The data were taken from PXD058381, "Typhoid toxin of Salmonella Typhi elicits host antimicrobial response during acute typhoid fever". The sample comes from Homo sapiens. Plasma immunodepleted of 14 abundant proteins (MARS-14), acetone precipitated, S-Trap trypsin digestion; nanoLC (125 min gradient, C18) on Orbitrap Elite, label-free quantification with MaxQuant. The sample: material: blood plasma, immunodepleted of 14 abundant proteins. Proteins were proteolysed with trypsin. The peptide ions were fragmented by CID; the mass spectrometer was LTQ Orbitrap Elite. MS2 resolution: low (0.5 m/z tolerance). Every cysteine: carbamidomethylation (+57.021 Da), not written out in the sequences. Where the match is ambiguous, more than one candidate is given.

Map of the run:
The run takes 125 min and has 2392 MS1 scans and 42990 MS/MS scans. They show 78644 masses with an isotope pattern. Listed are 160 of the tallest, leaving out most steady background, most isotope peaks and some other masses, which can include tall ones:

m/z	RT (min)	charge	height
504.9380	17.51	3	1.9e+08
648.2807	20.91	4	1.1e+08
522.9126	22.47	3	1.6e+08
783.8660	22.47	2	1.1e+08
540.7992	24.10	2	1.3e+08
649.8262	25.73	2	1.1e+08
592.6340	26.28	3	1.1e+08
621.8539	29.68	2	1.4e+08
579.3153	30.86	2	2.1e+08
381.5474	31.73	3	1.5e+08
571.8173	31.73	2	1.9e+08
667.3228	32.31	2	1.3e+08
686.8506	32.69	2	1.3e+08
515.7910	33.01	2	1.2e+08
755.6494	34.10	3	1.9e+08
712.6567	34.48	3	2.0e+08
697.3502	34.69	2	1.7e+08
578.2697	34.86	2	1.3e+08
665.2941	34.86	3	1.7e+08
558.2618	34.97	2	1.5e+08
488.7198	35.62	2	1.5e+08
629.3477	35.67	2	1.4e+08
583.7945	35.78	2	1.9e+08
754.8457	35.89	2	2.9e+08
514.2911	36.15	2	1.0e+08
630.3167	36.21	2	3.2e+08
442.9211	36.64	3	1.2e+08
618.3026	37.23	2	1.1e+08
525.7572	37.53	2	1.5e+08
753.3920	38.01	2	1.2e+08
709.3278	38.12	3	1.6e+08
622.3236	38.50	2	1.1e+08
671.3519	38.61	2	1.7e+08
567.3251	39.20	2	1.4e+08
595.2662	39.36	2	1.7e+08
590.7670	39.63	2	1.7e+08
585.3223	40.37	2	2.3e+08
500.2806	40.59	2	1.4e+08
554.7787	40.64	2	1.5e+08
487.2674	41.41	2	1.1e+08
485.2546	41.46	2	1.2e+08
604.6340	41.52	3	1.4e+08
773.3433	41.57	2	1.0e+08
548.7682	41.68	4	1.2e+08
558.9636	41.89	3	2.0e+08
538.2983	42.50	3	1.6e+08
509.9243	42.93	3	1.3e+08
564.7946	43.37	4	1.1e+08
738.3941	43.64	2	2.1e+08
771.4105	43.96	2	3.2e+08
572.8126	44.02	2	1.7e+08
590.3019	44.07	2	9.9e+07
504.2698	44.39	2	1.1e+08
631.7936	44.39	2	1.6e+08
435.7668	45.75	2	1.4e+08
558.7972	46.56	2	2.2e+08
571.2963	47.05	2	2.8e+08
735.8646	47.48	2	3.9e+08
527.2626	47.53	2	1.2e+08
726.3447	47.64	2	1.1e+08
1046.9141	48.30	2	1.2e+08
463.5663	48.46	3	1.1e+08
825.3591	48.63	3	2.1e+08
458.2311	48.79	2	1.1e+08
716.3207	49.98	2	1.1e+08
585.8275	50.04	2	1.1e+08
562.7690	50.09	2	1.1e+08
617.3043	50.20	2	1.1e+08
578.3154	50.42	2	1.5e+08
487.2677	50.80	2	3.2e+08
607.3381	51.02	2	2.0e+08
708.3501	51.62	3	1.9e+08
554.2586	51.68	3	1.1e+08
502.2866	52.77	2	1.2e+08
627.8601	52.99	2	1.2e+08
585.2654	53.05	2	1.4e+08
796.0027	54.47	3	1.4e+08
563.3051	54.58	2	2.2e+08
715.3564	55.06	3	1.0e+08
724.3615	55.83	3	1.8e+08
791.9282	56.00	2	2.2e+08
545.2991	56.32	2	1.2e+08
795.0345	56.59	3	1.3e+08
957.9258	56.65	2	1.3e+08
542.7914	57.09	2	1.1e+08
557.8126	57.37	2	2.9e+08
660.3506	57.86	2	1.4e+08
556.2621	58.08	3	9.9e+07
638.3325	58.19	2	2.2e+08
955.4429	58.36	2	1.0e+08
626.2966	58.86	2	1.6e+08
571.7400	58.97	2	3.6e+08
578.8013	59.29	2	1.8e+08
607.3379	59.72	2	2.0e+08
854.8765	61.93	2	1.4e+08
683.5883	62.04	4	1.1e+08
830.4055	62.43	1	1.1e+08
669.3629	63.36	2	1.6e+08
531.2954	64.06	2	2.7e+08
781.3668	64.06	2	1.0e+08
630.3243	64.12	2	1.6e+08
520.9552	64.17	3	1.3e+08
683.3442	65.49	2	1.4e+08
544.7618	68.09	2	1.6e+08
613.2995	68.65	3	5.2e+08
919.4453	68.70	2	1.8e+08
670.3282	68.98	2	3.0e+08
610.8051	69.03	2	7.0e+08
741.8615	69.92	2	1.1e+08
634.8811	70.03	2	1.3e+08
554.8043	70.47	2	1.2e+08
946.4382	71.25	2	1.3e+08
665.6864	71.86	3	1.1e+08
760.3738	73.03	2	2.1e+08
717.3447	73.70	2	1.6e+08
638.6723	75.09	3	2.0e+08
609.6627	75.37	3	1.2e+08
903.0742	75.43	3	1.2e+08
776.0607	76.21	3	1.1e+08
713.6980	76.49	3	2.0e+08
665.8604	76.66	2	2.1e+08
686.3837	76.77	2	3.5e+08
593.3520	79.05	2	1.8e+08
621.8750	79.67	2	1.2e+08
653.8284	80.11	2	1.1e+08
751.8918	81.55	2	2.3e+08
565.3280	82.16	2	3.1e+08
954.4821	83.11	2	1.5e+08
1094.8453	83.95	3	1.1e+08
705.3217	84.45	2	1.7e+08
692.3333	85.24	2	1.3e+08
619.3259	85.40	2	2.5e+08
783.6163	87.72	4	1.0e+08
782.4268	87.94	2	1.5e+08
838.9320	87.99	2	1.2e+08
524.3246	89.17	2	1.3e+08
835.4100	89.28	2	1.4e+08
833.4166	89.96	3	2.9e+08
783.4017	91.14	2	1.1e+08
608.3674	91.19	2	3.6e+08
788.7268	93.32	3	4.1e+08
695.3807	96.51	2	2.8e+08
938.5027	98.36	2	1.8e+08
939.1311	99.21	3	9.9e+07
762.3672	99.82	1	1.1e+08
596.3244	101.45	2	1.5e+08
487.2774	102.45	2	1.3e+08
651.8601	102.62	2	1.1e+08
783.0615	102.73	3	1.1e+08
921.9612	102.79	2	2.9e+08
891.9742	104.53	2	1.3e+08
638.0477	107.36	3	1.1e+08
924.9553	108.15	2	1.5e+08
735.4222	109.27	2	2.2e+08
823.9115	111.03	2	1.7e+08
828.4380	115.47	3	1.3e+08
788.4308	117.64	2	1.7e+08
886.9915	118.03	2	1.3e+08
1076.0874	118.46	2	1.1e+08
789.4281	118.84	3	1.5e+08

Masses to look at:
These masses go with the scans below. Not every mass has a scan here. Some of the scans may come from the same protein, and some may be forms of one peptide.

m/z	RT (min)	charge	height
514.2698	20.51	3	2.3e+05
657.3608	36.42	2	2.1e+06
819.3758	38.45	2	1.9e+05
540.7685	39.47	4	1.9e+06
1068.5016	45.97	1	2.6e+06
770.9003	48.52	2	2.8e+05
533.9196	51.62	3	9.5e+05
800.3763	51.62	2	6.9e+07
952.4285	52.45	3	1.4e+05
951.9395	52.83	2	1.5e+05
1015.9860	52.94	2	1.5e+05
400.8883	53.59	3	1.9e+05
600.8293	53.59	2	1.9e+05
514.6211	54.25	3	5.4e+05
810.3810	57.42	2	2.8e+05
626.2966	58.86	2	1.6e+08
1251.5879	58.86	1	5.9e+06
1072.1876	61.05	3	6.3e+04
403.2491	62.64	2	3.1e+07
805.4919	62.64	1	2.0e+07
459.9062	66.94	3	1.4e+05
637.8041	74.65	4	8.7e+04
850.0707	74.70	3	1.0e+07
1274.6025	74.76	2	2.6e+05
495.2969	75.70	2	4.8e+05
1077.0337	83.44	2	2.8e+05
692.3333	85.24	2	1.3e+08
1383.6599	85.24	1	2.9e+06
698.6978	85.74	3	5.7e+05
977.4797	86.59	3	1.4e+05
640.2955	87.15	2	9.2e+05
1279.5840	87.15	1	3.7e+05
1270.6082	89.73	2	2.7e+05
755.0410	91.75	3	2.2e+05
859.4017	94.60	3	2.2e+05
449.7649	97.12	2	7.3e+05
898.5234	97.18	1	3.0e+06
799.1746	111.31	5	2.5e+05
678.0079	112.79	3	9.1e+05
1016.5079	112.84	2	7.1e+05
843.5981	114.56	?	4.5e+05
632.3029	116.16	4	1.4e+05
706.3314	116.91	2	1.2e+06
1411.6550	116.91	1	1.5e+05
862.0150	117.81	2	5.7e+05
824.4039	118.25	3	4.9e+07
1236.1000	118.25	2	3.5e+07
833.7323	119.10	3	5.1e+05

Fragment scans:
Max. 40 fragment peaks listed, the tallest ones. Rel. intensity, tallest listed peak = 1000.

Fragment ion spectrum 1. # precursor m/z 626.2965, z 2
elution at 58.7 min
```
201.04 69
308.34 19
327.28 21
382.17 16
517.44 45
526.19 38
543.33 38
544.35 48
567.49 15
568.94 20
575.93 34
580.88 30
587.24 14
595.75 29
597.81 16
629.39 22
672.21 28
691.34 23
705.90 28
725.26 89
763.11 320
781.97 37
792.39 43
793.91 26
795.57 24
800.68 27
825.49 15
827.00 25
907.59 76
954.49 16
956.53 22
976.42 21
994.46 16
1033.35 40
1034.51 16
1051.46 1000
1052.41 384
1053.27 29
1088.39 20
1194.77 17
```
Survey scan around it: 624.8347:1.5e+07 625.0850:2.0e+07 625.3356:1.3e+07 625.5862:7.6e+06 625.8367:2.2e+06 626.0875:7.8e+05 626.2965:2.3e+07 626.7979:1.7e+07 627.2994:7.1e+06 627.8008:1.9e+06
Best match: TVGSDTFYSFK
Confidence in the match: very strong
Ion assignments:
* 1051.46 = y(9)
* 1052.41 = y(9) M+1
* 201.04 = b(2)
* 544.35 = y(4)
* 792.39 = y(6)
* 543.33 = b(6)-H2O
* 575.93 = y(10)^2+
* 691.34 = y(5)
* 976.42 = y(8)-H2O
* 327.28 = b(4)-H2O

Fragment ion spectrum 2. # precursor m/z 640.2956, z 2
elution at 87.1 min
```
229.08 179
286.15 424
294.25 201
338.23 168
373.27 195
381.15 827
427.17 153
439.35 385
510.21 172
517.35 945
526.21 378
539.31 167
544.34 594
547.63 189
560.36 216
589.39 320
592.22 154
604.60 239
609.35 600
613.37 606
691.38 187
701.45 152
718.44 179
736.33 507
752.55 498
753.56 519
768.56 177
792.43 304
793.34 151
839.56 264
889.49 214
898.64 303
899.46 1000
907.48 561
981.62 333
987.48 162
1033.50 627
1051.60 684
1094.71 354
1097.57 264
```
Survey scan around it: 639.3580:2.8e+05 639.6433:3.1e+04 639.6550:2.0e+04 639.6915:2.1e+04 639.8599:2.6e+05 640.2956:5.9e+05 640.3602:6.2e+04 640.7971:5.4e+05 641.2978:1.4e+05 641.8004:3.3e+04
Against scan 1, this peptide measures about 28.00 Da heavier. Shared peaks include that scan's y(4), y(5), y(6) and y(9). Shifted by that mass: that scan's b(2) to 229.08.
Best match: (fo)-TVGSDTFYSFK
Confidence in the match: strong
Ion assignments:
* 899.46 = b(8)
* 381.15 = y(3)
* 1051.60 = y(9)
* 544.34 = y(4)
* 907.48 = y(7)
* 736.33 = b(7)
* 286.15 = b(3)
* 526.21 = y(9)^2+
* 589.39 = b(6)
* 792.43 = y(6)
* 889.49 = y(7)-H2O
* 294.25 = y(2)
* 373.27 = b(4)
* 691.38 = y(5)
* 229.08 = b(2)
* 718.44 = b(7)-H2O
* 793.34 = y(6) M+1

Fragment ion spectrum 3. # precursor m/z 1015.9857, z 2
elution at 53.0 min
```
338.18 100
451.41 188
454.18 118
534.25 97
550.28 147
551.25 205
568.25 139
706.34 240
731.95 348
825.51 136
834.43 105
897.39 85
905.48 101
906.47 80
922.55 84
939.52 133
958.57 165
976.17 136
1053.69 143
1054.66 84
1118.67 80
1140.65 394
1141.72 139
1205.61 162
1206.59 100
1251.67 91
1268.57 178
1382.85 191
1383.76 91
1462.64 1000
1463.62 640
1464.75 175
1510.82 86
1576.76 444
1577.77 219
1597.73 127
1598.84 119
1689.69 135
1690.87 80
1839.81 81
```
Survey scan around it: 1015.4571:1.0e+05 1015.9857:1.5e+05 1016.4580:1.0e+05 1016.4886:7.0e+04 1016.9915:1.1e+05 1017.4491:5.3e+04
Best match: (fo)-KYNSQNQSNNQFVLYR
Confidence in the match: strong
Ion assignments:
* 1140.65 = y(9)
* 1382.85 = y(11)
* 451.41 = y(3)
* 1268.57 = y(10)
* 550.28 = y(4)
* 1053.69 = y(8)
* 1141.72 = y(9) M+1
* 825.51 = y(6)
* 939.52 = y(7)
* 1597.73 = y(13)
* 1598.84 = y(13) M+1
* 338.18 = y(2)
* 1383.76 = y(11) M+1
* 1251.67 = y(10)-NH3
* 1510.82 = y(12)
* 1054.66 = y(8) M+1
* 922.55 = y(7)-NH3
* 1839.81 = b(15)-NH3

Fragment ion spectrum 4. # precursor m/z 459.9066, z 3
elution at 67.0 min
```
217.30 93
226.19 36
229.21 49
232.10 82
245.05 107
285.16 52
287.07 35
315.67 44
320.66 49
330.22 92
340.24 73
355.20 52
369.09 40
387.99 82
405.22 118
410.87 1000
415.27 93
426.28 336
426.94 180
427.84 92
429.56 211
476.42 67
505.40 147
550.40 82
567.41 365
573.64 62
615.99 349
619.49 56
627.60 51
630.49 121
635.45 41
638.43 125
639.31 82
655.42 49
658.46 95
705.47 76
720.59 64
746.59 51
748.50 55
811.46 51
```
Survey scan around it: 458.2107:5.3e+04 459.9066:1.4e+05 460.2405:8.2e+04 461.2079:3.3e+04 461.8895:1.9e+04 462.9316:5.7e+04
Best match: FPLYNLGFGHNV
Confidence in the match: strong
Ion assignments:
* 567.41 = y(10)^2+
* 615.99 = y(11)^2+
* 426.28 = y(4)
* 429.56 = y(8)^2+
* 505.40 = b(9)^2+
* 630.49 = y(6)
* 245.05 = b(2)
* 217.30 = a(2)
* 330.22 = a(3)
* 232.10 = y(2)
* 340.24 = b(3)-H2O
* 748.50 = b(6)
* 315.67 = y(6)^2+
* 635.45 = b(5)
* 369.09 = y(3)

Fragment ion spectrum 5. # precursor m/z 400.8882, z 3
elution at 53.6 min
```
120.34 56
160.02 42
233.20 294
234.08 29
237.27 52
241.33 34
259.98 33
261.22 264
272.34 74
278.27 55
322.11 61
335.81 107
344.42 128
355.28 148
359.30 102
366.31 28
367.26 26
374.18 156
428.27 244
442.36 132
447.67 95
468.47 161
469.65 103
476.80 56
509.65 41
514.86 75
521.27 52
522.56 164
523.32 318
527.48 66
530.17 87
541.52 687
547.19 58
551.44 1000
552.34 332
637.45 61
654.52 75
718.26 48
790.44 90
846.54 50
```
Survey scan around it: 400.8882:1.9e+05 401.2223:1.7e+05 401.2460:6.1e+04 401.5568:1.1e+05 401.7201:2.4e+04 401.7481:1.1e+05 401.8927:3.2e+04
Best match: VGINYWLAHK
Confidence in the match: very strong
Ion assignments:
* 551.44 = y(9)^2+
* 468.47 = y(4)
* 355.28 = y(3)
* 654.52 = y(5)
* 637.45 = y(5)-NH3
* 846.54 = b(7)
* 366.31 = b(4)-H2O

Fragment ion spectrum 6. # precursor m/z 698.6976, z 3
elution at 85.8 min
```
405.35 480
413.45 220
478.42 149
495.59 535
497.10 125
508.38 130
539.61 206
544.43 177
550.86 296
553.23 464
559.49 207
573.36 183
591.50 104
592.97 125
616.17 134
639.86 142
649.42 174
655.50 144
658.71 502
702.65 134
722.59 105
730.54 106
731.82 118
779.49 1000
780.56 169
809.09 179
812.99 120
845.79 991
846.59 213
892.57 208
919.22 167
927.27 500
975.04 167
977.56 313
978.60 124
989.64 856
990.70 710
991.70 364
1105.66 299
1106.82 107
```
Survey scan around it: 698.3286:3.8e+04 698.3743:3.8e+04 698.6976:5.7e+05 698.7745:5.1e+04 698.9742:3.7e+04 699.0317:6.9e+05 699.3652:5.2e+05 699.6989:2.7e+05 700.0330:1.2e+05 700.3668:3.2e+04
Best match: KIYPTVN(deam)CQPLGMISLMK
Confidence in the match: moderate
Other possibilities: KIYPTVNCQ(deam)PLGMISLMK, very weak
The site of the modification is ambiguous.
Ion assignments under the best match:
* 779.49 = y(7)
* 845.79 = y(15)^2+
* 989.64 = y(9)
* 495.59 = y(9)^2+
* 658.71 = b(11)^2+
* 927.27 = y(16)^2+
* 405.35 = b(3)
* 553.23 = b(9)^2+
* 977.56 = b(8)
* 1105.66 = b(9)
* 892.57 = y(8)
* 559.49 = y(10)^2+
* 809.09 = b(14)^2+
* 544.43 = b(9)-H2O^2+
* 649.42 = b(11)-H2O^2+
* 780.56 = y(7) M+1
* 478.42 = y(4)
* 592.97 = b(10)-H2O^2+
* 978.60 = b(8) M+1
* 1106.82 = b(9) M+1
* 722.59 = y(6)
* 591.50 = y(5)

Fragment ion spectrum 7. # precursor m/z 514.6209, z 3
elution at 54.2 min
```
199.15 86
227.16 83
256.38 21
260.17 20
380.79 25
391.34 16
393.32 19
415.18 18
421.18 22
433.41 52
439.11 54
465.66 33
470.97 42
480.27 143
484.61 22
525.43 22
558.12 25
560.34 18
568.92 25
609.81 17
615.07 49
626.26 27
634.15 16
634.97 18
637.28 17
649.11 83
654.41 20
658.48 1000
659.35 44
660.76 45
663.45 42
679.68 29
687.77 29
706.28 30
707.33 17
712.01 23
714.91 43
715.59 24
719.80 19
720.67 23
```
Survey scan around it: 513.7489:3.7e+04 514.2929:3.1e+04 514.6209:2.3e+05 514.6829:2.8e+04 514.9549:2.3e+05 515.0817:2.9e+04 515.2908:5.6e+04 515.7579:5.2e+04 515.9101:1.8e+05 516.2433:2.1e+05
Best match: no confident match

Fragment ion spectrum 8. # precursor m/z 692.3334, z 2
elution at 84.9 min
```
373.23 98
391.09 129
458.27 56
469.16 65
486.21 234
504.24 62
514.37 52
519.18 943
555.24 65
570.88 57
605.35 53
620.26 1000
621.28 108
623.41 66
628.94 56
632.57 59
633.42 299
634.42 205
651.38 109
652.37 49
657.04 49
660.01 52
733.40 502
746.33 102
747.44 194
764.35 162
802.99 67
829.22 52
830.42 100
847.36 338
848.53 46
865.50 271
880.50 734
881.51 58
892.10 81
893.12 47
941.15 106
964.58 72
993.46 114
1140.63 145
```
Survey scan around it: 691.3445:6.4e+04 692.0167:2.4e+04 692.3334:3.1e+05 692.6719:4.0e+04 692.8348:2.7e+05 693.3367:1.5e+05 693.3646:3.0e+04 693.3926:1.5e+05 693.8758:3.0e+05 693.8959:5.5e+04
Best match: ENFLFLTPDCK
Confidence in the match: very strong
Ion assignments:
* 620.26 = y(5)
* 519.18 = y(4)
* 880.50 = y(7)
* 733.40 = y(6)
* 847.36 = b(7)-H2O
* 633.42 = b(5)-H2O
* 865.50 = b(7)
* 486.21 = b(4)-H2O
* 747.44 = b(6)-NH3
* 764.35 = b(6)
* 1140.63 = y(9)
* 391.09 = b(3)
* 993.46 = y(8)
* 651.38 = b(5)
* 621.28 = y(5) M+1
* 746.33 = b(6)-H2O
* 373.23 = b(3)-H2O
* 623.41 = a(5)
* 504.24 = b(4)
* 881.51 = y(7) M+1
* 570.88 = y(9)^2+
* 652.37 = b(5) M+1

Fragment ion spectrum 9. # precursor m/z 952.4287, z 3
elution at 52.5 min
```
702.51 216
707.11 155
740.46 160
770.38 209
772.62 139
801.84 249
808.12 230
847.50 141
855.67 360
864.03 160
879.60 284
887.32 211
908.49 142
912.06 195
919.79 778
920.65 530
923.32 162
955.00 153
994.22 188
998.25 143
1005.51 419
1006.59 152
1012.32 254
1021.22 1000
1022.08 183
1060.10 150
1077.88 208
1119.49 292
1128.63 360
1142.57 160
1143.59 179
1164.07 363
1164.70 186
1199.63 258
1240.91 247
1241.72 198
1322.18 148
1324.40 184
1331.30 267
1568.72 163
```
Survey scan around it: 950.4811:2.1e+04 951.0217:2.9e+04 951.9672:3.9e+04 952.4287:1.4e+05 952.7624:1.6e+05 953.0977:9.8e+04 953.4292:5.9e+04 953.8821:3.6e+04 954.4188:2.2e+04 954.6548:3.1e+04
Best match: VPFDAATLHTSTAMAAQHGMDDD(-h2o)GTGQK
Confidence in the match: very weak
Other possibilities: VPFDAATLHTSTAMAAQHGMDD(-h2o)DGTGQK, very weak; VPFDAATLHTSTAMAAQHGMDDDGT(-h2o)GQK, very weak; VPFDAATLHTSTAMAAQHGMD(-h2o)DDGTGQK, very weak
The site of the modification is ambiguous.
Ion assignments under the best match:
* 1021.22 = y(20)^2+
* 919.79 = y(27)^3+
* 1005.51 = y(10)
* 808.12 = y(16)^2+
* 702.51 = y(7) or b(7)
* 887.32 = y(26)^3+
* 1077.88 = b(21)^2+ or y(21)^2+
* 1142.57 = y(11)
* 707.11 = y(14)^2+
* 1006.59 = y(10) M+1
* 772.62 = y(15)^2+

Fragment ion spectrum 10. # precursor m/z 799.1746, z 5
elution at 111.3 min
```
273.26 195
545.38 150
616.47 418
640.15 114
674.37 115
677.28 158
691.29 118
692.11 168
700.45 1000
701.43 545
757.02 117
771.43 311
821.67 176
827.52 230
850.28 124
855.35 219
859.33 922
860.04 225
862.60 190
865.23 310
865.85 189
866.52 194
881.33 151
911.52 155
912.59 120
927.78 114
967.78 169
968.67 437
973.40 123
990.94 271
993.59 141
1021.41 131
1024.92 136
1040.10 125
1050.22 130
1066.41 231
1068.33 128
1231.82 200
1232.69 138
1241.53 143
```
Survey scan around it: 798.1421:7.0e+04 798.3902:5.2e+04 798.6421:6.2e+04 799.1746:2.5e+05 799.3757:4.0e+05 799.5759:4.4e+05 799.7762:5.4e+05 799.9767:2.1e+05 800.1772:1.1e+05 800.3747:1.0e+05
Best match: LHDNQN(deam)GWSGDSAPVELILSDETLPAPEFSPEPESGR
Confidence in the match: moderate
Other possibilities: LHDN(deam)QNGWSGDSAPVELILSDETLPAPEFSPEPESGR, very weak; LHDNQ(deam)NGWSGDSAPVELILSDETLPAPEFSPEPESGR, very weak
The site of the modification is ambiguous.
Ion assignments under the best match:
* 700.45 = y(13)^2+
* 616.47 = y(11)^2+
* 771.43 = y(7)
* 1231.82 = y(11) or b(23)-H2O^2+
* 273.26 = y(5)^2+
* 911.52 = b(17)^2+
* 545.38 = y(5)
* 1024.92 = b(19)^2+
* 1068.33 = b(20)^2+
* 973.40 = y(18)^2+
* 757.02 = y(14)^2+
* 674.37 = y(6)

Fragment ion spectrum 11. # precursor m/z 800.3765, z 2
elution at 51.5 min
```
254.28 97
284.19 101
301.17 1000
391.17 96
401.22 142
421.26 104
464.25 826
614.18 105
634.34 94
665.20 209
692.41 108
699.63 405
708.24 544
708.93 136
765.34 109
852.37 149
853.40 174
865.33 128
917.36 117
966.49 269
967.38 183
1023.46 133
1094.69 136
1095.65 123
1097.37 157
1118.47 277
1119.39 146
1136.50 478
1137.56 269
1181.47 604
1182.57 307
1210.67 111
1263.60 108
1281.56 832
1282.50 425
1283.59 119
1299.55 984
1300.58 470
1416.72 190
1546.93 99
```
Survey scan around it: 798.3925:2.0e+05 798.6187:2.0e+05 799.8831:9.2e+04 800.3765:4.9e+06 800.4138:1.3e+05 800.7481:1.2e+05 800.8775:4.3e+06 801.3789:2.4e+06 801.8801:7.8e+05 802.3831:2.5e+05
Best match: IASFSQNCDIYPGK
Confidence in the match: very strong
Ion assignments:
* 301.17 = y(3)
* 1299.55 = b(11)
* 1281.56 = b(11)-H2O
* 464.25 = y(4)
* 1181.47 = y(10)
* 708.24 = y(12)^2+
* 1136.50 = b(10)
* 1300.58 = b(11) M+1
* 1282.50 = b(11)-H2O M+1
* 1182.57 = y(10) M+1
* 1118.47 = b(10)-H2O
* 1137.56 = b(10) M+1
* 966.49 = y(8)
* 967.38 = y(8) M+1
* 852.37 = y(7)
* 1119.39 = b(10)-H2O M+1
* 401.22 = b(4)-H2O
* 1023.46 = b(9)
* 692.41 = y(6)
* 284.19 = y(3)-NH3
* 254.28 = b(3)-H2O
* 391.17 = a(4)
* 634.34 = b(6)

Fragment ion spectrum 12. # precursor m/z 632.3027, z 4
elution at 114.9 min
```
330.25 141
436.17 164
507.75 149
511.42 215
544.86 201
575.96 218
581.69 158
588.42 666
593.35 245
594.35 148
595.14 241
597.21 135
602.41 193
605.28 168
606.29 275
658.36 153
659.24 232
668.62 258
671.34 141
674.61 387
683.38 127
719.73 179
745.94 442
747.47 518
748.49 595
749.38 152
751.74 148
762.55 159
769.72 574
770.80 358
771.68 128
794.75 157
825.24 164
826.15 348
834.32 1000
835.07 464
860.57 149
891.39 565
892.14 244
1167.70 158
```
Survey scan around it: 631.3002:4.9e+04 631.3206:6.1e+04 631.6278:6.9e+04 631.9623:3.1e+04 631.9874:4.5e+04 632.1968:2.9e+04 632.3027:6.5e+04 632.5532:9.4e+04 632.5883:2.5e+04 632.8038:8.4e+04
Best match: GSSVHQDFLGFYVLDSHRM(ox)SAR via the M+1 peak
Confidence in the match: weak
Other possibilities: GSSVHQ(deam)DFLGFYVLDSHRM(ox)SAR, very weak
A deamidated peptide is hard to tell from a heavier isotope of the unmodified one.
Ion assignments under the best match:
* 834.32 = y(14)^2+
* 588.42 = b(11)^2+
* 544.86 = y(9)^2+
* 719.73 = b(13)^2+
* 794.75 = y(20)^3+
* 860.57 = y(7)

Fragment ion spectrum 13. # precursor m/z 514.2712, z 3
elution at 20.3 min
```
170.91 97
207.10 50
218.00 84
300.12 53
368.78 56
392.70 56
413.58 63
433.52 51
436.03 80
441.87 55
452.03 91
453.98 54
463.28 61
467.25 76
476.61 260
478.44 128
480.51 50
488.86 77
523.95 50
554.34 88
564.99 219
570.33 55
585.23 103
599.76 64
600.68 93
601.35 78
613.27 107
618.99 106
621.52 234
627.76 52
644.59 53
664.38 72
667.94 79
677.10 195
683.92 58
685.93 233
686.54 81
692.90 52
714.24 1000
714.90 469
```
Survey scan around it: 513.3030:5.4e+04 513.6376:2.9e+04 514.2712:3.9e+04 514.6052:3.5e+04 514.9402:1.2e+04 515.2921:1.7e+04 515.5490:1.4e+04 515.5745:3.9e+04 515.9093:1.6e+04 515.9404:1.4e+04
Best match: IGEIKEET(fo)TSHLR
Confidence in the match: weak
Other possibilities: IGEIKEETTS(fo)HLR, very weak; IGEIKEETT(fo)SHLR, very weak
The site of the modification is ambiguous.
Ion assignments under the best match:
* 714.24 = y(12)^2+
* 476.61 = y(12)^3+
* 621.52 = y(10)^2+
* 685.93 = y(11)^2+
* 564.99 = y(9)^2+
* 613.27 = y(5)
* 170.91 = b(2)
* 683.92 = b(12)^2+
* 300.12 = b(3)

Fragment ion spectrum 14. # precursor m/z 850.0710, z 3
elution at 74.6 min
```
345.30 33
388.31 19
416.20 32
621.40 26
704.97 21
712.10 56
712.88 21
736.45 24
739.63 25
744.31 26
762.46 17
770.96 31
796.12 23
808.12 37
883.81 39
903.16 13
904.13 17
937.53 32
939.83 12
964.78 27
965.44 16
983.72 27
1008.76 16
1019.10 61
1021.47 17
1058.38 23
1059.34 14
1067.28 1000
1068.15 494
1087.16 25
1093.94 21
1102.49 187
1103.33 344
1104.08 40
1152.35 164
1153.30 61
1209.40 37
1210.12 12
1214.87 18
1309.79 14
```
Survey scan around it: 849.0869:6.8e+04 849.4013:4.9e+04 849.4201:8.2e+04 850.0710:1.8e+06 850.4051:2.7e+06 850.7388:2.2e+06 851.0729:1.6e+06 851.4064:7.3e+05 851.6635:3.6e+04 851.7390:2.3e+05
Best match: MNVAPACLPERDWAESTLMTQK
Confidence in the match: very strong
Ion assignments:
* 1067.28 = y(18)^2+
* 1102.49 = y(19)^2+
* 1152.35 = y(20)^2+
* 1209.40 = y(21)^2+
* 345.30 = b(3)
* 937.53 = y(8)
* 416.20 = b(4)
* 770.96 = b(13)^2+
* 744.31 = b(7)
* 1087.16 = b(19)^2+

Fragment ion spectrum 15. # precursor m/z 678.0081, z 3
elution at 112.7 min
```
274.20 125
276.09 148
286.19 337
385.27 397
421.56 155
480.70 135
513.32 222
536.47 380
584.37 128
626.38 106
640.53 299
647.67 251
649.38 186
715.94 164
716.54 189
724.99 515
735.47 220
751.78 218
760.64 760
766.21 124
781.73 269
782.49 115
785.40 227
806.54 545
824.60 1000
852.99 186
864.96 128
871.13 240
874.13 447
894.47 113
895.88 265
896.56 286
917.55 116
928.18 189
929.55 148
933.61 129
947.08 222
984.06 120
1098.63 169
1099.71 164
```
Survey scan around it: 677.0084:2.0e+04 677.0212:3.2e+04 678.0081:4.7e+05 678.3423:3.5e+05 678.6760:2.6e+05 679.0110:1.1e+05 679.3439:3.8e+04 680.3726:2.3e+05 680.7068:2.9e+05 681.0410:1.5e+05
Best match: (fo)-GSLVQASEANLQAAQDFVR
Confidence in the match: strong
Ion assignments:
* 824.60 = y(15)^2+
* 760.64 = y(14)^2+
* 806.54 = y(7) or b(16)^2+
* 724.99 = y(13)^2+
* 874.13 = y(16)^2+
* 385.27 = b(4)
* 536.47 = y(4)
* 286.19 = b(3)
* 640.53 = b(13)-H2O^2+
* 871.13 = b(17)-H2O^2+
* 513.32 = b(5)
* 735.47 = y(6)
* 649.38 = b(13)^2+
* 1098.63 = b(11)
* 715.94 = y(13)-H2O^2+
* 929.55 = b(18)^2+
* 864.96 = y(16)-H2O^2+
* 584.37 = b(6)
* 274.20 = y(2)
* 917.55 = y(8)-NH3

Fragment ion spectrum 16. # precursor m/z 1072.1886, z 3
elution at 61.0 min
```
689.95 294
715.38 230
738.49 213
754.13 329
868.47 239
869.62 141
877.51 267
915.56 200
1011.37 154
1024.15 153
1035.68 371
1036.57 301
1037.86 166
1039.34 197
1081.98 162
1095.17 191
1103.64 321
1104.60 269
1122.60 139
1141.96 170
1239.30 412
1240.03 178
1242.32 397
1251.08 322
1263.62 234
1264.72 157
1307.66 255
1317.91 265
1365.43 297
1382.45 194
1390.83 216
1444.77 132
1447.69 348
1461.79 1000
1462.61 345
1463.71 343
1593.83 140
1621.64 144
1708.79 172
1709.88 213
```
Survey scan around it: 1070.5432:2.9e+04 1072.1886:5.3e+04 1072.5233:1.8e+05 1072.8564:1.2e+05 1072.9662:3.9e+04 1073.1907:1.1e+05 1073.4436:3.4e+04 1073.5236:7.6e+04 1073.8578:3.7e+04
Best match: (fo)-GHVLFRPTVSQQQSCPTCSTSLLNGHFK
Confidence in the match: strong
Ion assignments:
* 1461.79 = y(13)
* 1239.30 = y(22)^2+
* 1035.68 = b(9)
* 1447.69 = y(25)^2+
* 1462.61 = y(13) M+1
* 754.13 = b(13)^2+
* 1251.08 = b(22)^2+
* 1103.64 = y(10)
* 1036.57 = b(9) M+1
* 689.95 = b(12)^2+
* 1104.60 = y(10) M+1
* 877.51 = b(15)^2+
* 868.47 = b(15)-H2O^2+
* 1263.62 = y(11)
* 715.38 = y(6)
* 1390.83 = y(24)^2+
* 738.49 = b(6)
* 1709.88 = y(15) M+1
* 915.56 = y(8)
* 1708.79 = y(15)
* 1264.72 = y(11) M+1
* 1593.83 = b(14)
* 1122.60 = b(10)
* 1444.77 = y(13)-NH3

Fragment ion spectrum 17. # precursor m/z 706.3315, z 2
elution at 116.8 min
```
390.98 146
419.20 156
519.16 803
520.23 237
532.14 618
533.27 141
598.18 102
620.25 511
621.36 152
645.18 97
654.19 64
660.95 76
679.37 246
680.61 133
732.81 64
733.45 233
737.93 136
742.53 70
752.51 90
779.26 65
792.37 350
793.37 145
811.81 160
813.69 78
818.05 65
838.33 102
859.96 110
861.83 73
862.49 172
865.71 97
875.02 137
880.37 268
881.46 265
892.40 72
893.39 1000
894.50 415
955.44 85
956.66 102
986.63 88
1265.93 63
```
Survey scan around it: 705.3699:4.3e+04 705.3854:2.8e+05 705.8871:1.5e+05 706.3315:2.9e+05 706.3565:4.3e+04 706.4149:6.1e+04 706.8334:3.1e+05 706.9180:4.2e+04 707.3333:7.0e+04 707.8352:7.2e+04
Against scan 8, the neutral mass is about 28.00 Da heavier. The peaks in common include that scan's y(4), y(5), y(6) and y(7). Moved by the same mass: that scan's b(3) to 419.20, b(4) to 532.14, b(5) to 679.37, b(6) to 792.37, b(7) to 893.39.
Best match: (fo)-ENFLFLTPDCK
Confidence in the match: strong
Ion assignments:
* 893.39 = b(7)
* 519.16 = y(4)
* 532.14 = b(4)
* 620.25 = y(5)
* 894.50 = b(7) M+1
* 792.37 = b(6)
* 880.37 = y(7)
* 679.37 = b(5)
* 520.23 = y(4) M+1
* 733.45 = y(6)
* 862.49 = y(7)-H2O
* 419.20 = b(3)
* 621.36 = y(5) M+1
* 793.37 = b(6) M+1
* 533.27 = b(4) M+1

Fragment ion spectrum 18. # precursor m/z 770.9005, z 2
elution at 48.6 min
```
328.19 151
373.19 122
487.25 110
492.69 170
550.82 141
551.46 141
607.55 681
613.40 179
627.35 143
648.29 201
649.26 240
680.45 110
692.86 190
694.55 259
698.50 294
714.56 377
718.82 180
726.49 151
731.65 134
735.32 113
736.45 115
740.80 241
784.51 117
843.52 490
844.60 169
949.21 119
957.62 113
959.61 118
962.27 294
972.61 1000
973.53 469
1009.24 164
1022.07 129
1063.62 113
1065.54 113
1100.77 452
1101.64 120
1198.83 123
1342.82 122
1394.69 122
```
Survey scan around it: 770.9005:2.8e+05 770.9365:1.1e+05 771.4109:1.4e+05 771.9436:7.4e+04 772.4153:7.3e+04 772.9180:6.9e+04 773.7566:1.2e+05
Best match: (fo)-IGEIKEETTSHLR
Confidence in the match: strong
Ion assignments:
* 972.61 = y(8)
* 607.55 = y(10)^2+
* 843.52 = y(7)
* 973.53 = y(8) M+1
* 1100.77 = y(9)
* 714.56 = y(6)
* 698.50 = b(6)
* 613.40 = y(5)
* 844.60 = y(7) M+1
* 328.19 = b(3)
* 551.46 = b(5)-H2O
* 550.82 = y(9)^2+
* 1342.82 = y(11)
* 1101.64 = y(9) M+1
* 680.45 = b(6)-H2O

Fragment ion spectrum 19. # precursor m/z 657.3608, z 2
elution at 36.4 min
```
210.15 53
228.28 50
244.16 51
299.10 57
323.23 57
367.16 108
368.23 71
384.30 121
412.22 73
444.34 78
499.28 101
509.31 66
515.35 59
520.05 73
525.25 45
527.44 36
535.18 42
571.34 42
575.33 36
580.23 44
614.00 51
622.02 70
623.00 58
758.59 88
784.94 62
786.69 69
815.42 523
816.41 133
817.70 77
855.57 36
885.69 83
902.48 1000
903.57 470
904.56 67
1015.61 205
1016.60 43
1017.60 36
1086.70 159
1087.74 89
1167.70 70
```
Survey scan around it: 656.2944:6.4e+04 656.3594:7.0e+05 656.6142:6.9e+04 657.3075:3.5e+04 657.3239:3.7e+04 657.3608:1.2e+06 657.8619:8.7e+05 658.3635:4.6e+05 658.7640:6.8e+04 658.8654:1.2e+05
Best match: (fo)-KAAISGENAGLVR
Confidence in the match: moderate
Other possibilities: K(fo)AAISGENAGLVR, very weak
The site of the modification is ambiguous.
Ion assignments under the best match:
* 902.48 = y(9)
* 815.42 = y(8)
* 903.57 = y(9) M+1
* 1015.61 = y(10)
* 1086.70 = y(11)
* 816.41 = y(8) M+1
* 384.30 = a(4)
* 499.28 = b(5)
* 1087.74 = y(11) M+1
* 758.59 = y(7)
* 444.34 = y(4)
* 412.22 = b(4)
* 515.35 = y(5)
* 299.10 = b(3)
* 210.15 = b(2)-H2O
* 228.28 = b(2)
* 1016.60 = y(10) M+1

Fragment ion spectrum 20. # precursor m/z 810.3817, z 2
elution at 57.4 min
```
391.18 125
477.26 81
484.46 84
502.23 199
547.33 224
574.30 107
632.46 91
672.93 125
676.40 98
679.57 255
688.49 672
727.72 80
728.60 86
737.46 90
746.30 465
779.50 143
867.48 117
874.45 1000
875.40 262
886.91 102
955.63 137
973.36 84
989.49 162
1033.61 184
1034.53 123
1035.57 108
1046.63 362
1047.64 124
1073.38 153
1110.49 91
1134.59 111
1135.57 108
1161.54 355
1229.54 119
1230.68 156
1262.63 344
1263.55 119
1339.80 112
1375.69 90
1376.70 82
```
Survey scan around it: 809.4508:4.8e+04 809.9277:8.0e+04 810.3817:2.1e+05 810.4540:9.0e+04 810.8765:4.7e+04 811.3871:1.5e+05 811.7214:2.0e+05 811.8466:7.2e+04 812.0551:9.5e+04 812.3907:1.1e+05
Best match: IMLTDGDPTEGVTDR
Confidence in the match: very strong
Ion assignments:
* 874.45 = y(8)
* 688.49 = y(13)^2+
* 746.30 = b(7)
* 1046.63 = y(10)
* 1161.54 = y(11)
* 1262.63 = y(12)
* 875.40 = y(8) M+1
* 547.33 = y(5)
* 989.49 = y(9)
* 1073.38 = b(10)
* 391.18 = y(3)
* 1047.64 = y(10) M+1
* 1229.54 = b(12)
* 1263.55 = y(12) M+1
* 574.30 = b(5)
* 676.40 = y(6)
* 1375.69 = y(13)
* 1376.70 = y(13) M+1

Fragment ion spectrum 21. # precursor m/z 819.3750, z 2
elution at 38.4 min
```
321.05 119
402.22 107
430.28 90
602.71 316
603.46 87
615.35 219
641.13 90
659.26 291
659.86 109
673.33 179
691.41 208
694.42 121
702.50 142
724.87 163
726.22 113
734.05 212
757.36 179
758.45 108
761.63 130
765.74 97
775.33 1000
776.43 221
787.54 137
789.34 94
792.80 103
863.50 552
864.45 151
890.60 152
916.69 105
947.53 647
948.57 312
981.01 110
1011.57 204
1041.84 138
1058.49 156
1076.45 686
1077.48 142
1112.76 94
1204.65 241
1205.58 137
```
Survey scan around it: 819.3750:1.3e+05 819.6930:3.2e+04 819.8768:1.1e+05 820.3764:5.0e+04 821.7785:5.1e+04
Best match: (fo)-YEIKEGDCPVQSGK
Confidence in the match: moderate
Ion assignments:
* 775.33 = y(7)
* 1076.45 = y(10)
* 947.53 = y(9)
* 863.50 = b(7)
* 602.71 = y(11)^2+
* 948.57 = y(9) M+1
* 1204.65 = y(11)
* 776.43 = y(7) M+1
* 615.35 = y(6)
* 691.41 = b(5)
* 673.33 = b(5)-H2O
* 757.36 = y(7)-H2O
* 1058.49 = y(10)-H2O
* 890.60 = y(8)
* 864.45 = b(7) M+1
* 1077.48 = y(10) M+1
* 1205.58 = y(11) M+1
* 321.05 = b(2)
* 758.45 = y(7)-H2O M+1
* 402.22 = y(4)-NH3

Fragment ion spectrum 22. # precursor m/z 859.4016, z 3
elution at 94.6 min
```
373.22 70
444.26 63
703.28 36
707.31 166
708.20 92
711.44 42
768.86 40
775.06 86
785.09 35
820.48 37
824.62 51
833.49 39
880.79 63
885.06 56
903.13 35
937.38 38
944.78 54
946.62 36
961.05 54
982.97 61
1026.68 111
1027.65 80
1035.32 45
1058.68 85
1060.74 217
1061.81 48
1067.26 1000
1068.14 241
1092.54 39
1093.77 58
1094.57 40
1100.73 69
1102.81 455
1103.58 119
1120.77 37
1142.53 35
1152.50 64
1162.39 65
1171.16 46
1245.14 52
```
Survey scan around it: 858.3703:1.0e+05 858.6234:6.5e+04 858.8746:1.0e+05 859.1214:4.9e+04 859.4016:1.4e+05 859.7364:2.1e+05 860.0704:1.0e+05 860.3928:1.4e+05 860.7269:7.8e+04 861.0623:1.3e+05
Best match: (fo)-MNVAPACLPERDWAESTLMTQK
Confidence in the match: very weak
Ion assignments:
* 1067.26 = y(18)^2+
* 1102.81 = y(19)^2+
* 1026.68 = b(18)-H2O^2+
* 373.22 = b(3)
* 444.26 = b(4)
* 982.97 = y(16)^2+
* 885.06 = b(15)^2+
* 937.38 = y(8)
* 820.48 = b(14)^2+
* 785.09 = b(13)^2+
* 903.13 = y(15)^2+

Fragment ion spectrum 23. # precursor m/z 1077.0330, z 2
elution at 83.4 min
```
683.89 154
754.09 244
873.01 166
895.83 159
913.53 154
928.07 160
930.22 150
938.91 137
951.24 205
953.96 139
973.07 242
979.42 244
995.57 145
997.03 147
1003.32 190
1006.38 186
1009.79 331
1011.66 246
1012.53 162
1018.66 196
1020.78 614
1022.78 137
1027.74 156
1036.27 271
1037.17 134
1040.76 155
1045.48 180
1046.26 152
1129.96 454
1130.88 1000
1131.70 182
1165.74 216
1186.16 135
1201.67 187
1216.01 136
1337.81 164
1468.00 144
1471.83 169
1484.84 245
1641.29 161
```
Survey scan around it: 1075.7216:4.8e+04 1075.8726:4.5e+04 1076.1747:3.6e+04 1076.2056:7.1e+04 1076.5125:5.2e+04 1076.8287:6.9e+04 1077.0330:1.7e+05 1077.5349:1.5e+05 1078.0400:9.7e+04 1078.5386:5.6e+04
Best match: unassigned

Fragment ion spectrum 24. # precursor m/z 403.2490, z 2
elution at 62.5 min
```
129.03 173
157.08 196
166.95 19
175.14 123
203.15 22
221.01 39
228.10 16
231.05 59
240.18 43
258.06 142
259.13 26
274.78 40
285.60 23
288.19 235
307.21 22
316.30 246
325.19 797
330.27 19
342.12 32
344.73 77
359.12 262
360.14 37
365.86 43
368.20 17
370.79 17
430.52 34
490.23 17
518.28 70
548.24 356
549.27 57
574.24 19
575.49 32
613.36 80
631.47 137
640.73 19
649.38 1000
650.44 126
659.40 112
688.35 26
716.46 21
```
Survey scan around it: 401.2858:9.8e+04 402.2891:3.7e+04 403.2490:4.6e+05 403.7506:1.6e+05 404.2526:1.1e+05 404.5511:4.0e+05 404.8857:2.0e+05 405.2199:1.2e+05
Best match: GVTFLLR
Confidence in the match: strong
Ion assignments:
* 649.38 = y(5)
* 325.19 = y(5)^2+
* 548.24 = y(4)
* 316.30 = y(5)-H2O^2+
* 288.19 = y(2)
* 157.08 = b(2)
* 129.03 = a(2)
* 258.06 = b(3)
* 631.47 = b(6) or y(5)-H2O
* 650.44 = y(5) M+1
* 175.14 = y(1)
* 613.36 = b(6)-H2O
* 518.28 = b(5)
* 549.27 = y(4) M+1
* 240.18 = b(3)-H2O
* 274.78 = y(4)^2+

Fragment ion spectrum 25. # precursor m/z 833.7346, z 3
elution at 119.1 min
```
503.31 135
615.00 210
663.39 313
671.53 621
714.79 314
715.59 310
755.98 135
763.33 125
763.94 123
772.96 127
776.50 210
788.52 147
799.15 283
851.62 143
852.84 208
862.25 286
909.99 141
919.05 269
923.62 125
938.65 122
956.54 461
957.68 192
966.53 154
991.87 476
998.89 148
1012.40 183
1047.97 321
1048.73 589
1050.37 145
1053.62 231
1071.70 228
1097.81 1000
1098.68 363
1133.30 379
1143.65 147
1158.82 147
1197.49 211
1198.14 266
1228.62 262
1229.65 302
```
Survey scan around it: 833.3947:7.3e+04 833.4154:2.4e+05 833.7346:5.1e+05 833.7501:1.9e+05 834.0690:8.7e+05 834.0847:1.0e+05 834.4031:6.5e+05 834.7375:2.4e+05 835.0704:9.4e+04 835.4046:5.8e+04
Best match: (fo)-SWVPHTFESELSDPVELLVAES
Confidence in the match: weak
Other possibilities: S(fo)WVPHTFESELSDPVELLVAES, very weak; SWVPHT(fo)FESELSDPVELLVAES, very weak; SWVPHTFES(fo)ELSDPVELLVAES, very weak
The site of the modification is ambiguous.
Ion assignments under the best match:
* 1097.81 = b(19)^2+
* 671.53 = b(11)^2+
* 991.87 = b(17)^2+
* 956.54 = y(9)
* 1133.30 = b(20)^2+
* 1047.97 = b(18)^2+
* 714.79 = b(12)^2+
* 1228.62 = b(10)
* 1053.62 = y(10)-H2O
* 1071.70 = y(10)
* 1197.49 = b(21)^2+
* 615.00 = b(10)^2+
* 957.68 = y(9) M+1
* 1012.40 = b(8)
* 1158.82 = y(11)
* 1050.37 = y(19)^2+
* 763.33 = b(13)-H2O^2+
* 938.65 = y(9)-H2O

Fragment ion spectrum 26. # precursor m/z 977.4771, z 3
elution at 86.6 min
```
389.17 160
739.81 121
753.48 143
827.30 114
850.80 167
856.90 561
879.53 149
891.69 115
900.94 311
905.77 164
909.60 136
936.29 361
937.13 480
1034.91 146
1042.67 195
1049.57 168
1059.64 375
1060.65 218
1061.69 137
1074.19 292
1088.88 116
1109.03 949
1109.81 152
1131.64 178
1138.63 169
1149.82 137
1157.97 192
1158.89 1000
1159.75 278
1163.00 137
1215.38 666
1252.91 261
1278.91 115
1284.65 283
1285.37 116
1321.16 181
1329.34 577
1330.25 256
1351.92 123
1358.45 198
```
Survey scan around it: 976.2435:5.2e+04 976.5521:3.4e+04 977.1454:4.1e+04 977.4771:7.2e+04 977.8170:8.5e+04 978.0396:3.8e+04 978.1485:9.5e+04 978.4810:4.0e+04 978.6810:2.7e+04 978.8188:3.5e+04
Best match: ICDLLVANN(deam)HFAHFFAPQNLTNMNK
Confidence in the match: very weak
Other possibilities: ICDLLVANNHFAHFFAPQN(deam)LTNMNK, very weak; ICDLLVANNHFAHFFAPQNLTN(deam)MNK, very weak; ICDLLVANNHFAHFFAPQNLTNMN(deam)K, very weak
The site of the modification is ambiguous.
Ion assignments under the best match:
* 1158.89 = y(20)^2+
* 1109.03 = y(19)^2+
* 1215.38 = y(21)^2+
* 1329.34 = y(23)^2+
* 1059.64 = y(9)
* 936.29 = b(16)^2+
* 900.94 = b(15)^2+
* 1060.65 = y(9) M+1
* 389.17 = b(3)
* 1163.00 = b(20)^2+
* 739.81 = y(19)^3+
* 827.30 = b(14)^2+

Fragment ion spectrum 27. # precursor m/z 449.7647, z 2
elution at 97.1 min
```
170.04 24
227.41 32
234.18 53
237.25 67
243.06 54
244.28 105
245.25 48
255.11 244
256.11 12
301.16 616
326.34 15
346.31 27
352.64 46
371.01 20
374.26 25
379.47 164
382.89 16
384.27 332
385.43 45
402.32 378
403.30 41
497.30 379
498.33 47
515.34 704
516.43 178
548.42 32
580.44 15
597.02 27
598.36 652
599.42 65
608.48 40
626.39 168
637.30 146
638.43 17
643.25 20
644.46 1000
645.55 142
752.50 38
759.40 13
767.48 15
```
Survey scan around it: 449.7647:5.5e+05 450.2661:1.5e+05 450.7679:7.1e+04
Best match: (fo)-LLELTGPK
Confidence in the match: strong
Ion assignments:
* 644.46 = y(6)
* 515.34 = y(5)
* 598.36 = b(5)
* 301.16 = y(3)
* 497.30 = b(4)
* 402.32 = y(4)
* 384.27 = b(3)
* 255.11 = b(2)
* 516.43 = y(5) M+1
* 626.39 = y(6)-H2O
* 379.47 = y(7)^2+
* 637.30 = b(6)-H2O
* 645.55 = y(6) M+1
* 244.28 = y(2)
* 237.25 = b(2)-H2O
* 599.42 = b(5) M+1
* 385.43 = b(3) M+1
* 403.30 = y(4) M+1
* 752.50 = b(7)
* 638.43 = b(6)-H2O M+1

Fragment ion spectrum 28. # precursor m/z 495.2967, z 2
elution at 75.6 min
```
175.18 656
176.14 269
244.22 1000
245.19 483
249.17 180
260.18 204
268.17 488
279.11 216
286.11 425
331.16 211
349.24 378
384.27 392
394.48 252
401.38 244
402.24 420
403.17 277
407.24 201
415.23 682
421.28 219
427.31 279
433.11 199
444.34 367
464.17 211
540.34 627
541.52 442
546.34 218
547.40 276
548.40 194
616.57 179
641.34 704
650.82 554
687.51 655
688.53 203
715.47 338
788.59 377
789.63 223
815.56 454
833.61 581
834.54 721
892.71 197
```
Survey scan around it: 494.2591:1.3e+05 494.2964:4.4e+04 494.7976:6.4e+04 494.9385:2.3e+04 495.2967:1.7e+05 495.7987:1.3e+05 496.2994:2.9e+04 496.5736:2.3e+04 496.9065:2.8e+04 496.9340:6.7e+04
Best match: (fo)-GVTFLLRR
Confidence in the match: strong
Ion assignments:
* 415.23 = b(4)-H2O
* 175.18 = y(1)
* 268.17 = b(3)-H2O
* 815.56 = b(7)
* 286.11 = b(3)
* 444.34 = y(3)
* 427.31 = y(3)-NH3
* 394.48 = y(6)-H2O^2+
* 546.34 = b(5)
* 279.11 = y(4)^2+
* 331.16 = y(2)
* 433.11 = b(4)

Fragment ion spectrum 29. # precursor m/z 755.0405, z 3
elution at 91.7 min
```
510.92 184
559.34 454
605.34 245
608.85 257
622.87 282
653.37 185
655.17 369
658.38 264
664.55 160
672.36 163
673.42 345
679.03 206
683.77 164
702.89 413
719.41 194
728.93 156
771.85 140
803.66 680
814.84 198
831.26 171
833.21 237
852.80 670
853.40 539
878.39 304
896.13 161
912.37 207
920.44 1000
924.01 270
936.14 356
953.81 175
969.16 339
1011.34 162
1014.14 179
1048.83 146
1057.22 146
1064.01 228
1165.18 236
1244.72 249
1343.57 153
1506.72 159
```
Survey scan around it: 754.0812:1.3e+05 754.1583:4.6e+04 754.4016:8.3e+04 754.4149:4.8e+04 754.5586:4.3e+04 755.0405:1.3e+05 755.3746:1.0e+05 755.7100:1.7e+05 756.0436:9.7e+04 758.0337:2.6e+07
Best match: (fo)-KLGQSLDCNAEVYVVPWEK
Confidence in the match: very weak
Ion assignments:
* 920.44 = y(7)
* 803.66 = b(14)^2+
* 852.80 = b(15)^2+
* 559.34 = y(4)
* 655.17 = b(6)
* 969.16 = y(16)^2+
* 622.87 = b(11)^2+
* 658.38 = y(5)
* 1244.72 = b(11)
* 912.37 = b(8)-H2O
* 672.36 = b(12)^2+
* 896.13 = y(15)-H2O^2+
* 1506.72 = b(13)
* 1343.57 = b(12)

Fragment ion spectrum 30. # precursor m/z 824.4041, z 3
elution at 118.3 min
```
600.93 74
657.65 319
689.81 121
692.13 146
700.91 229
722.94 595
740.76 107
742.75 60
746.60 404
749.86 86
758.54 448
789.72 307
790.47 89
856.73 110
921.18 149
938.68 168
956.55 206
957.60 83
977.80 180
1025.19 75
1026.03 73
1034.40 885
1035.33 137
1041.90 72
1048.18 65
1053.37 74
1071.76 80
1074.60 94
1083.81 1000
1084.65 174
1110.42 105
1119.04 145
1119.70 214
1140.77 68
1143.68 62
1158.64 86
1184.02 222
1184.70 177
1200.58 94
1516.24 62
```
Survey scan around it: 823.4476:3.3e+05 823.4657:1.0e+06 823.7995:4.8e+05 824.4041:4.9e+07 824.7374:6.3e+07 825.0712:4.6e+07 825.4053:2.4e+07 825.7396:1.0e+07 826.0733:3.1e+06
Best match: SWVPHTFESELSDPVELLVAES
Confidence in the match: very strong
Ion assignments:
* 1083.81 = b(19)^2+
* 1034.40 = b(18)^2+
* 758.54 = b(13)^2+
* 657.65 = b(11)^2+
* 700.91 = b(12)^2+
* 1184.02 = b(21)^2+ or y(21)-H2O^2+
* 956.55 = y(9)
* 977.80 = b(17)^2+
* 921.18 = b(16)^2+
* 1119.04 = b(20)^2+
* 856.73 = b(15)^2+
* 1200.58 = b(10)
* 1074.60 = b(19)-H2O^2+
* 1158.64 = y(11)
* 957.60 = y(9) M+1
* 1071.76 = y(10) or b(9)
* 1025.19 = b(18)-H2O^2+
* 600.93 = b(10)^2+

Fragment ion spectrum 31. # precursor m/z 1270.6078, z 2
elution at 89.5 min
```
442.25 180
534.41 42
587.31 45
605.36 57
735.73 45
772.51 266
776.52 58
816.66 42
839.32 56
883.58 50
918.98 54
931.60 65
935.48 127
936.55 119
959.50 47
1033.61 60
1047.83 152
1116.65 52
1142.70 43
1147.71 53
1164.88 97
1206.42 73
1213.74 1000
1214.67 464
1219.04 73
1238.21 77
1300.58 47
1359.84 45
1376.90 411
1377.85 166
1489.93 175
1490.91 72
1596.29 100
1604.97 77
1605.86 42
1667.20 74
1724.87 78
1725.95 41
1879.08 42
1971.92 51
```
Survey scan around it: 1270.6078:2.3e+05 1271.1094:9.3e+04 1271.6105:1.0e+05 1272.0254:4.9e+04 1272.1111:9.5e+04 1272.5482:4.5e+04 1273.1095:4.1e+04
Best match: (fo)-IASFSQNCDIYPGKDFVQPPTK
Confidence in the match: moderate
Other possibilities: IAS(fo)FSQNCDIYPGKDFVQPPTK, very weak
The site of the modification is ambiguous.
Ion assignments under the best match:
* 1213.74 = y(11)
* 1214.67 = y(11) M+1
* 1376.90 = y(12)
* 442.25 = y(4)
* 1489.93 = y(13)
* 1377.85 = y(12) M+1
* 1047.83 = y(18)^2+
* 936.55 = b(8)
* 1164.88 = y(20)^2+
* 1724.87 = b(15)
* 1604.97 = y(14)
* 1490.91 = y(13) M+1
* 931.60 = y(8)
* 1033.61 = b(9)-H2O
* 776.52 = b(7)
* 1147.71 = b(10)-NH3
* 1116.65 = y(10)
* 1359.84 = y(12)-NH3
* 816.66 = y(7)
* 1879.08 = y(16)
* 1605.86 = y(14) M+1
* 534.41 = b(5)
* 1725.95 = b(15) M+1

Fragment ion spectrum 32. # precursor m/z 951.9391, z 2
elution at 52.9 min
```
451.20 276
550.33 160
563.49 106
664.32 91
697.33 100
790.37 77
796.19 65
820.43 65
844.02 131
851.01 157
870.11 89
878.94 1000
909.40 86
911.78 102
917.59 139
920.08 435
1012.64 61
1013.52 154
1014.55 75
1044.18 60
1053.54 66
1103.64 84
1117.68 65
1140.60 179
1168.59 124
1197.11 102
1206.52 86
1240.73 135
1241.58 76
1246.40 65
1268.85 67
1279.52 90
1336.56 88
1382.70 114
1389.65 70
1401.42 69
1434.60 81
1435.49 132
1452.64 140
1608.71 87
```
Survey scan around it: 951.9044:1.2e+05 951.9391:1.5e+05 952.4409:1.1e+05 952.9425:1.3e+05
Against scan 3, this peptide measures about 128.09 Da lighter. Shared peaks include scan 3's y(3), y(4), y(8), y(9), y(10) and y(11). Moved by the same mass: that scan's y(6) to 697.33 (y(5) here).
Best match: (fo)-YNSQNQSNNQFVLYR
Confidence in the match: weak
Other possibilities: YNS(fo)QNQSNNQFVLYR, very weak
The site of the modification is ambiguous.
Ion assignments under the best match:
* 451.20 = y(3)
* 1140.60 = y(9)
* 550.33 = y(4)
* 1452.64 = b(12)
* 1382.70 = y(11)
* 697.33 = y(5)
* 1336.56 = b(11)-NH3
* 1206.52 = b(10)
* 1434.60 = b(12)-H2O
* 790.37 = y(13)-H2O^2+
* 1268.85 = y(10)
* 1053.54 = y(8)

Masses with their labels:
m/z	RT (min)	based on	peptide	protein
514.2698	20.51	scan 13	IGEIKEET(fo)TSHLR (site uncertain)	a variant or close relative of KNG1
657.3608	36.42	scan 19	(fo)-KAAISGENAGLVR (uncertain)	ITIH1, if the peptide is right
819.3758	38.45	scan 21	(fo)-YEIKEGDCPVQSGK (uncertain)	KNG1, if the peptide is right
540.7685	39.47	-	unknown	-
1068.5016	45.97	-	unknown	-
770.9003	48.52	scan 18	(fo)-IGEIKEETTSHLR	a variant or close relative of KNG1
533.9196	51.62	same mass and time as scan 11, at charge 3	IASFSQNCDIYPGK	KNG1
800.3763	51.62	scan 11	IASFSQNCDIYPGK	KNG1
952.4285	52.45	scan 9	VPFDAATLHTSTAMAAQHGMDDD(-h2o)GTGQK (only a guess)	GSN, if the peptide is right
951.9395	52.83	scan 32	(fo)-YNSQNQSNNQFVLYR (site uncertain)	KNG1
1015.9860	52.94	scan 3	(fo)-KYNSQNQSNNQFVLYR	KNG1
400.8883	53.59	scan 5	VGINYWLAHK	LALBA of Bos taurus, a contaminant
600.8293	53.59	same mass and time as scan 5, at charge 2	VGINYWLAHK	LALBA of Bos taurus, a contaminant
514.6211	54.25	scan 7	unknown	-
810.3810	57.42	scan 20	IMLTDGDPTEGVTDR	ITIH1
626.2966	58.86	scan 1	TVGSDTFYSFK	KNG1
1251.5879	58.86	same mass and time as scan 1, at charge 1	TVGSDTFYSFK	KNG1
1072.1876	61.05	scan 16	(fo)-GHVLFRPTVSQQQSCPTCSTSLLNGHFK	ITIH1
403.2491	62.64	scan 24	GVTFLLR	A1BG
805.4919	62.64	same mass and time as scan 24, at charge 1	GVTFLLR	A1BG
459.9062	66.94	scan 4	FPLYNLGFGHNV	ITIH1
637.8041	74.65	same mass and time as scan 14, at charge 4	MNVAPACLPERDWAESTLMTQK	F10
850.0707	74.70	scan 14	MNVAPACLPERDWAESTLMTQK	F10
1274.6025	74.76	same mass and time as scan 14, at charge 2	MNVAPACLPERDWAESTLMTQK	F10
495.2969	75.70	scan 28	(fo)-GVTFLLRR	A1BG
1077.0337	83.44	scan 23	unknown	-
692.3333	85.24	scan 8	ENFLFLTPDCK	KNG1
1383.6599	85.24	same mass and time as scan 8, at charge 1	ENFLFLTPDCK	KNG1
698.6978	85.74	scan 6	KIYPTVN(deam)CQPLGMISLMK (site uncertain)	KNG1
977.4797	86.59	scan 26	ICDLLVANN(deam)HFAHFFAPQNLTNMNK (only a guess)	ITIH1, if the peptide is right
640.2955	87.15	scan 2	(fo)-TVGSDTFYSFK	KNG1
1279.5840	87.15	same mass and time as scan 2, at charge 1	(fo)-TVGSDTFYSFK	KNG1
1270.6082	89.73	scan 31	(fo)-IASFSQNCDIYPGKDFVQPPTK (uncertain)	KNG1, if the peptide is right
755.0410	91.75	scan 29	(fo)-KLGQSLDCNAEVYVVPWEK (only a guess)	KNG1, if the peptide is right
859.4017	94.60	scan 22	(fo)-MNVAPACLPERDWAESTLMTQK (only a guess)	F10, if the peptide is right
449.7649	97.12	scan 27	(fo)-LLELTGPK	A1BG
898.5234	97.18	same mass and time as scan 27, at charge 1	(fo)-LLELTGPK	A1BG
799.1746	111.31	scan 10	LHDNQN(deam)GWSGDSAPVELILSDETLPAPEFSPEPESGR (site uncertain)	A1BG
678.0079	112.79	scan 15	(fo)-GSLVQASEANLQAAQDFVR	ITIH1
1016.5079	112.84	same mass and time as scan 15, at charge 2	(fo)-GSLVQASEANLQAAQDFVR	ITIH1
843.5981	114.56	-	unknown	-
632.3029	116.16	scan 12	GSSVHQDFLGFYVLDSHRM(ox)SAR via the M+1 peak (only a guess)	ITIH1, if the peptide is right
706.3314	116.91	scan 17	(fo)-ENFLFLTPDCK	KNG1
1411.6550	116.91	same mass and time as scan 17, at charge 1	(fo)-ENFLFLTPDCK	KNG1
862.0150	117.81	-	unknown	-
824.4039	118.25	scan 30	SWVPHTFESELSDPVELLVAES	A1BG
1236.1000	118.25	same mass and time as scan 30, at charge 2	SWVPHTFESELSDPVELLVAES	A1BG
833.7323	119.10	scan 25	(fo)-SWVPHTFESELSDPVELLVAES (only a guess)	A1BG, if the peptide is right

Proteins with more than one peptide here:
- Scans 1, 2, 3, 6, 8, 11, 13, 17, 18 and 32: 7 peptides of Kininogen-1 (KNG1, P01042) or of its close relatives. Scans 21, 29 and 31 may belong here too.
- Scans 4, 15, 16 and 20: 4 peptides of Inter-alpha-trypsin inhibitor heavy chain H1 (ITIH1, P19827). These scans cover residues 230-257, 342-360, 399-413 and 428-439 of its 911 residues. Scans 12, 19 and 26 may belong here too.
- Scans 10, 24, 27, 28 and 30: 5 peptides of Alpha-1B-glycoprotein (A1BG, P04217). These scans cover residues 107-114, 145-152, 283-319 and 474-495 of its 495 residues. Scan 25 may belong here too.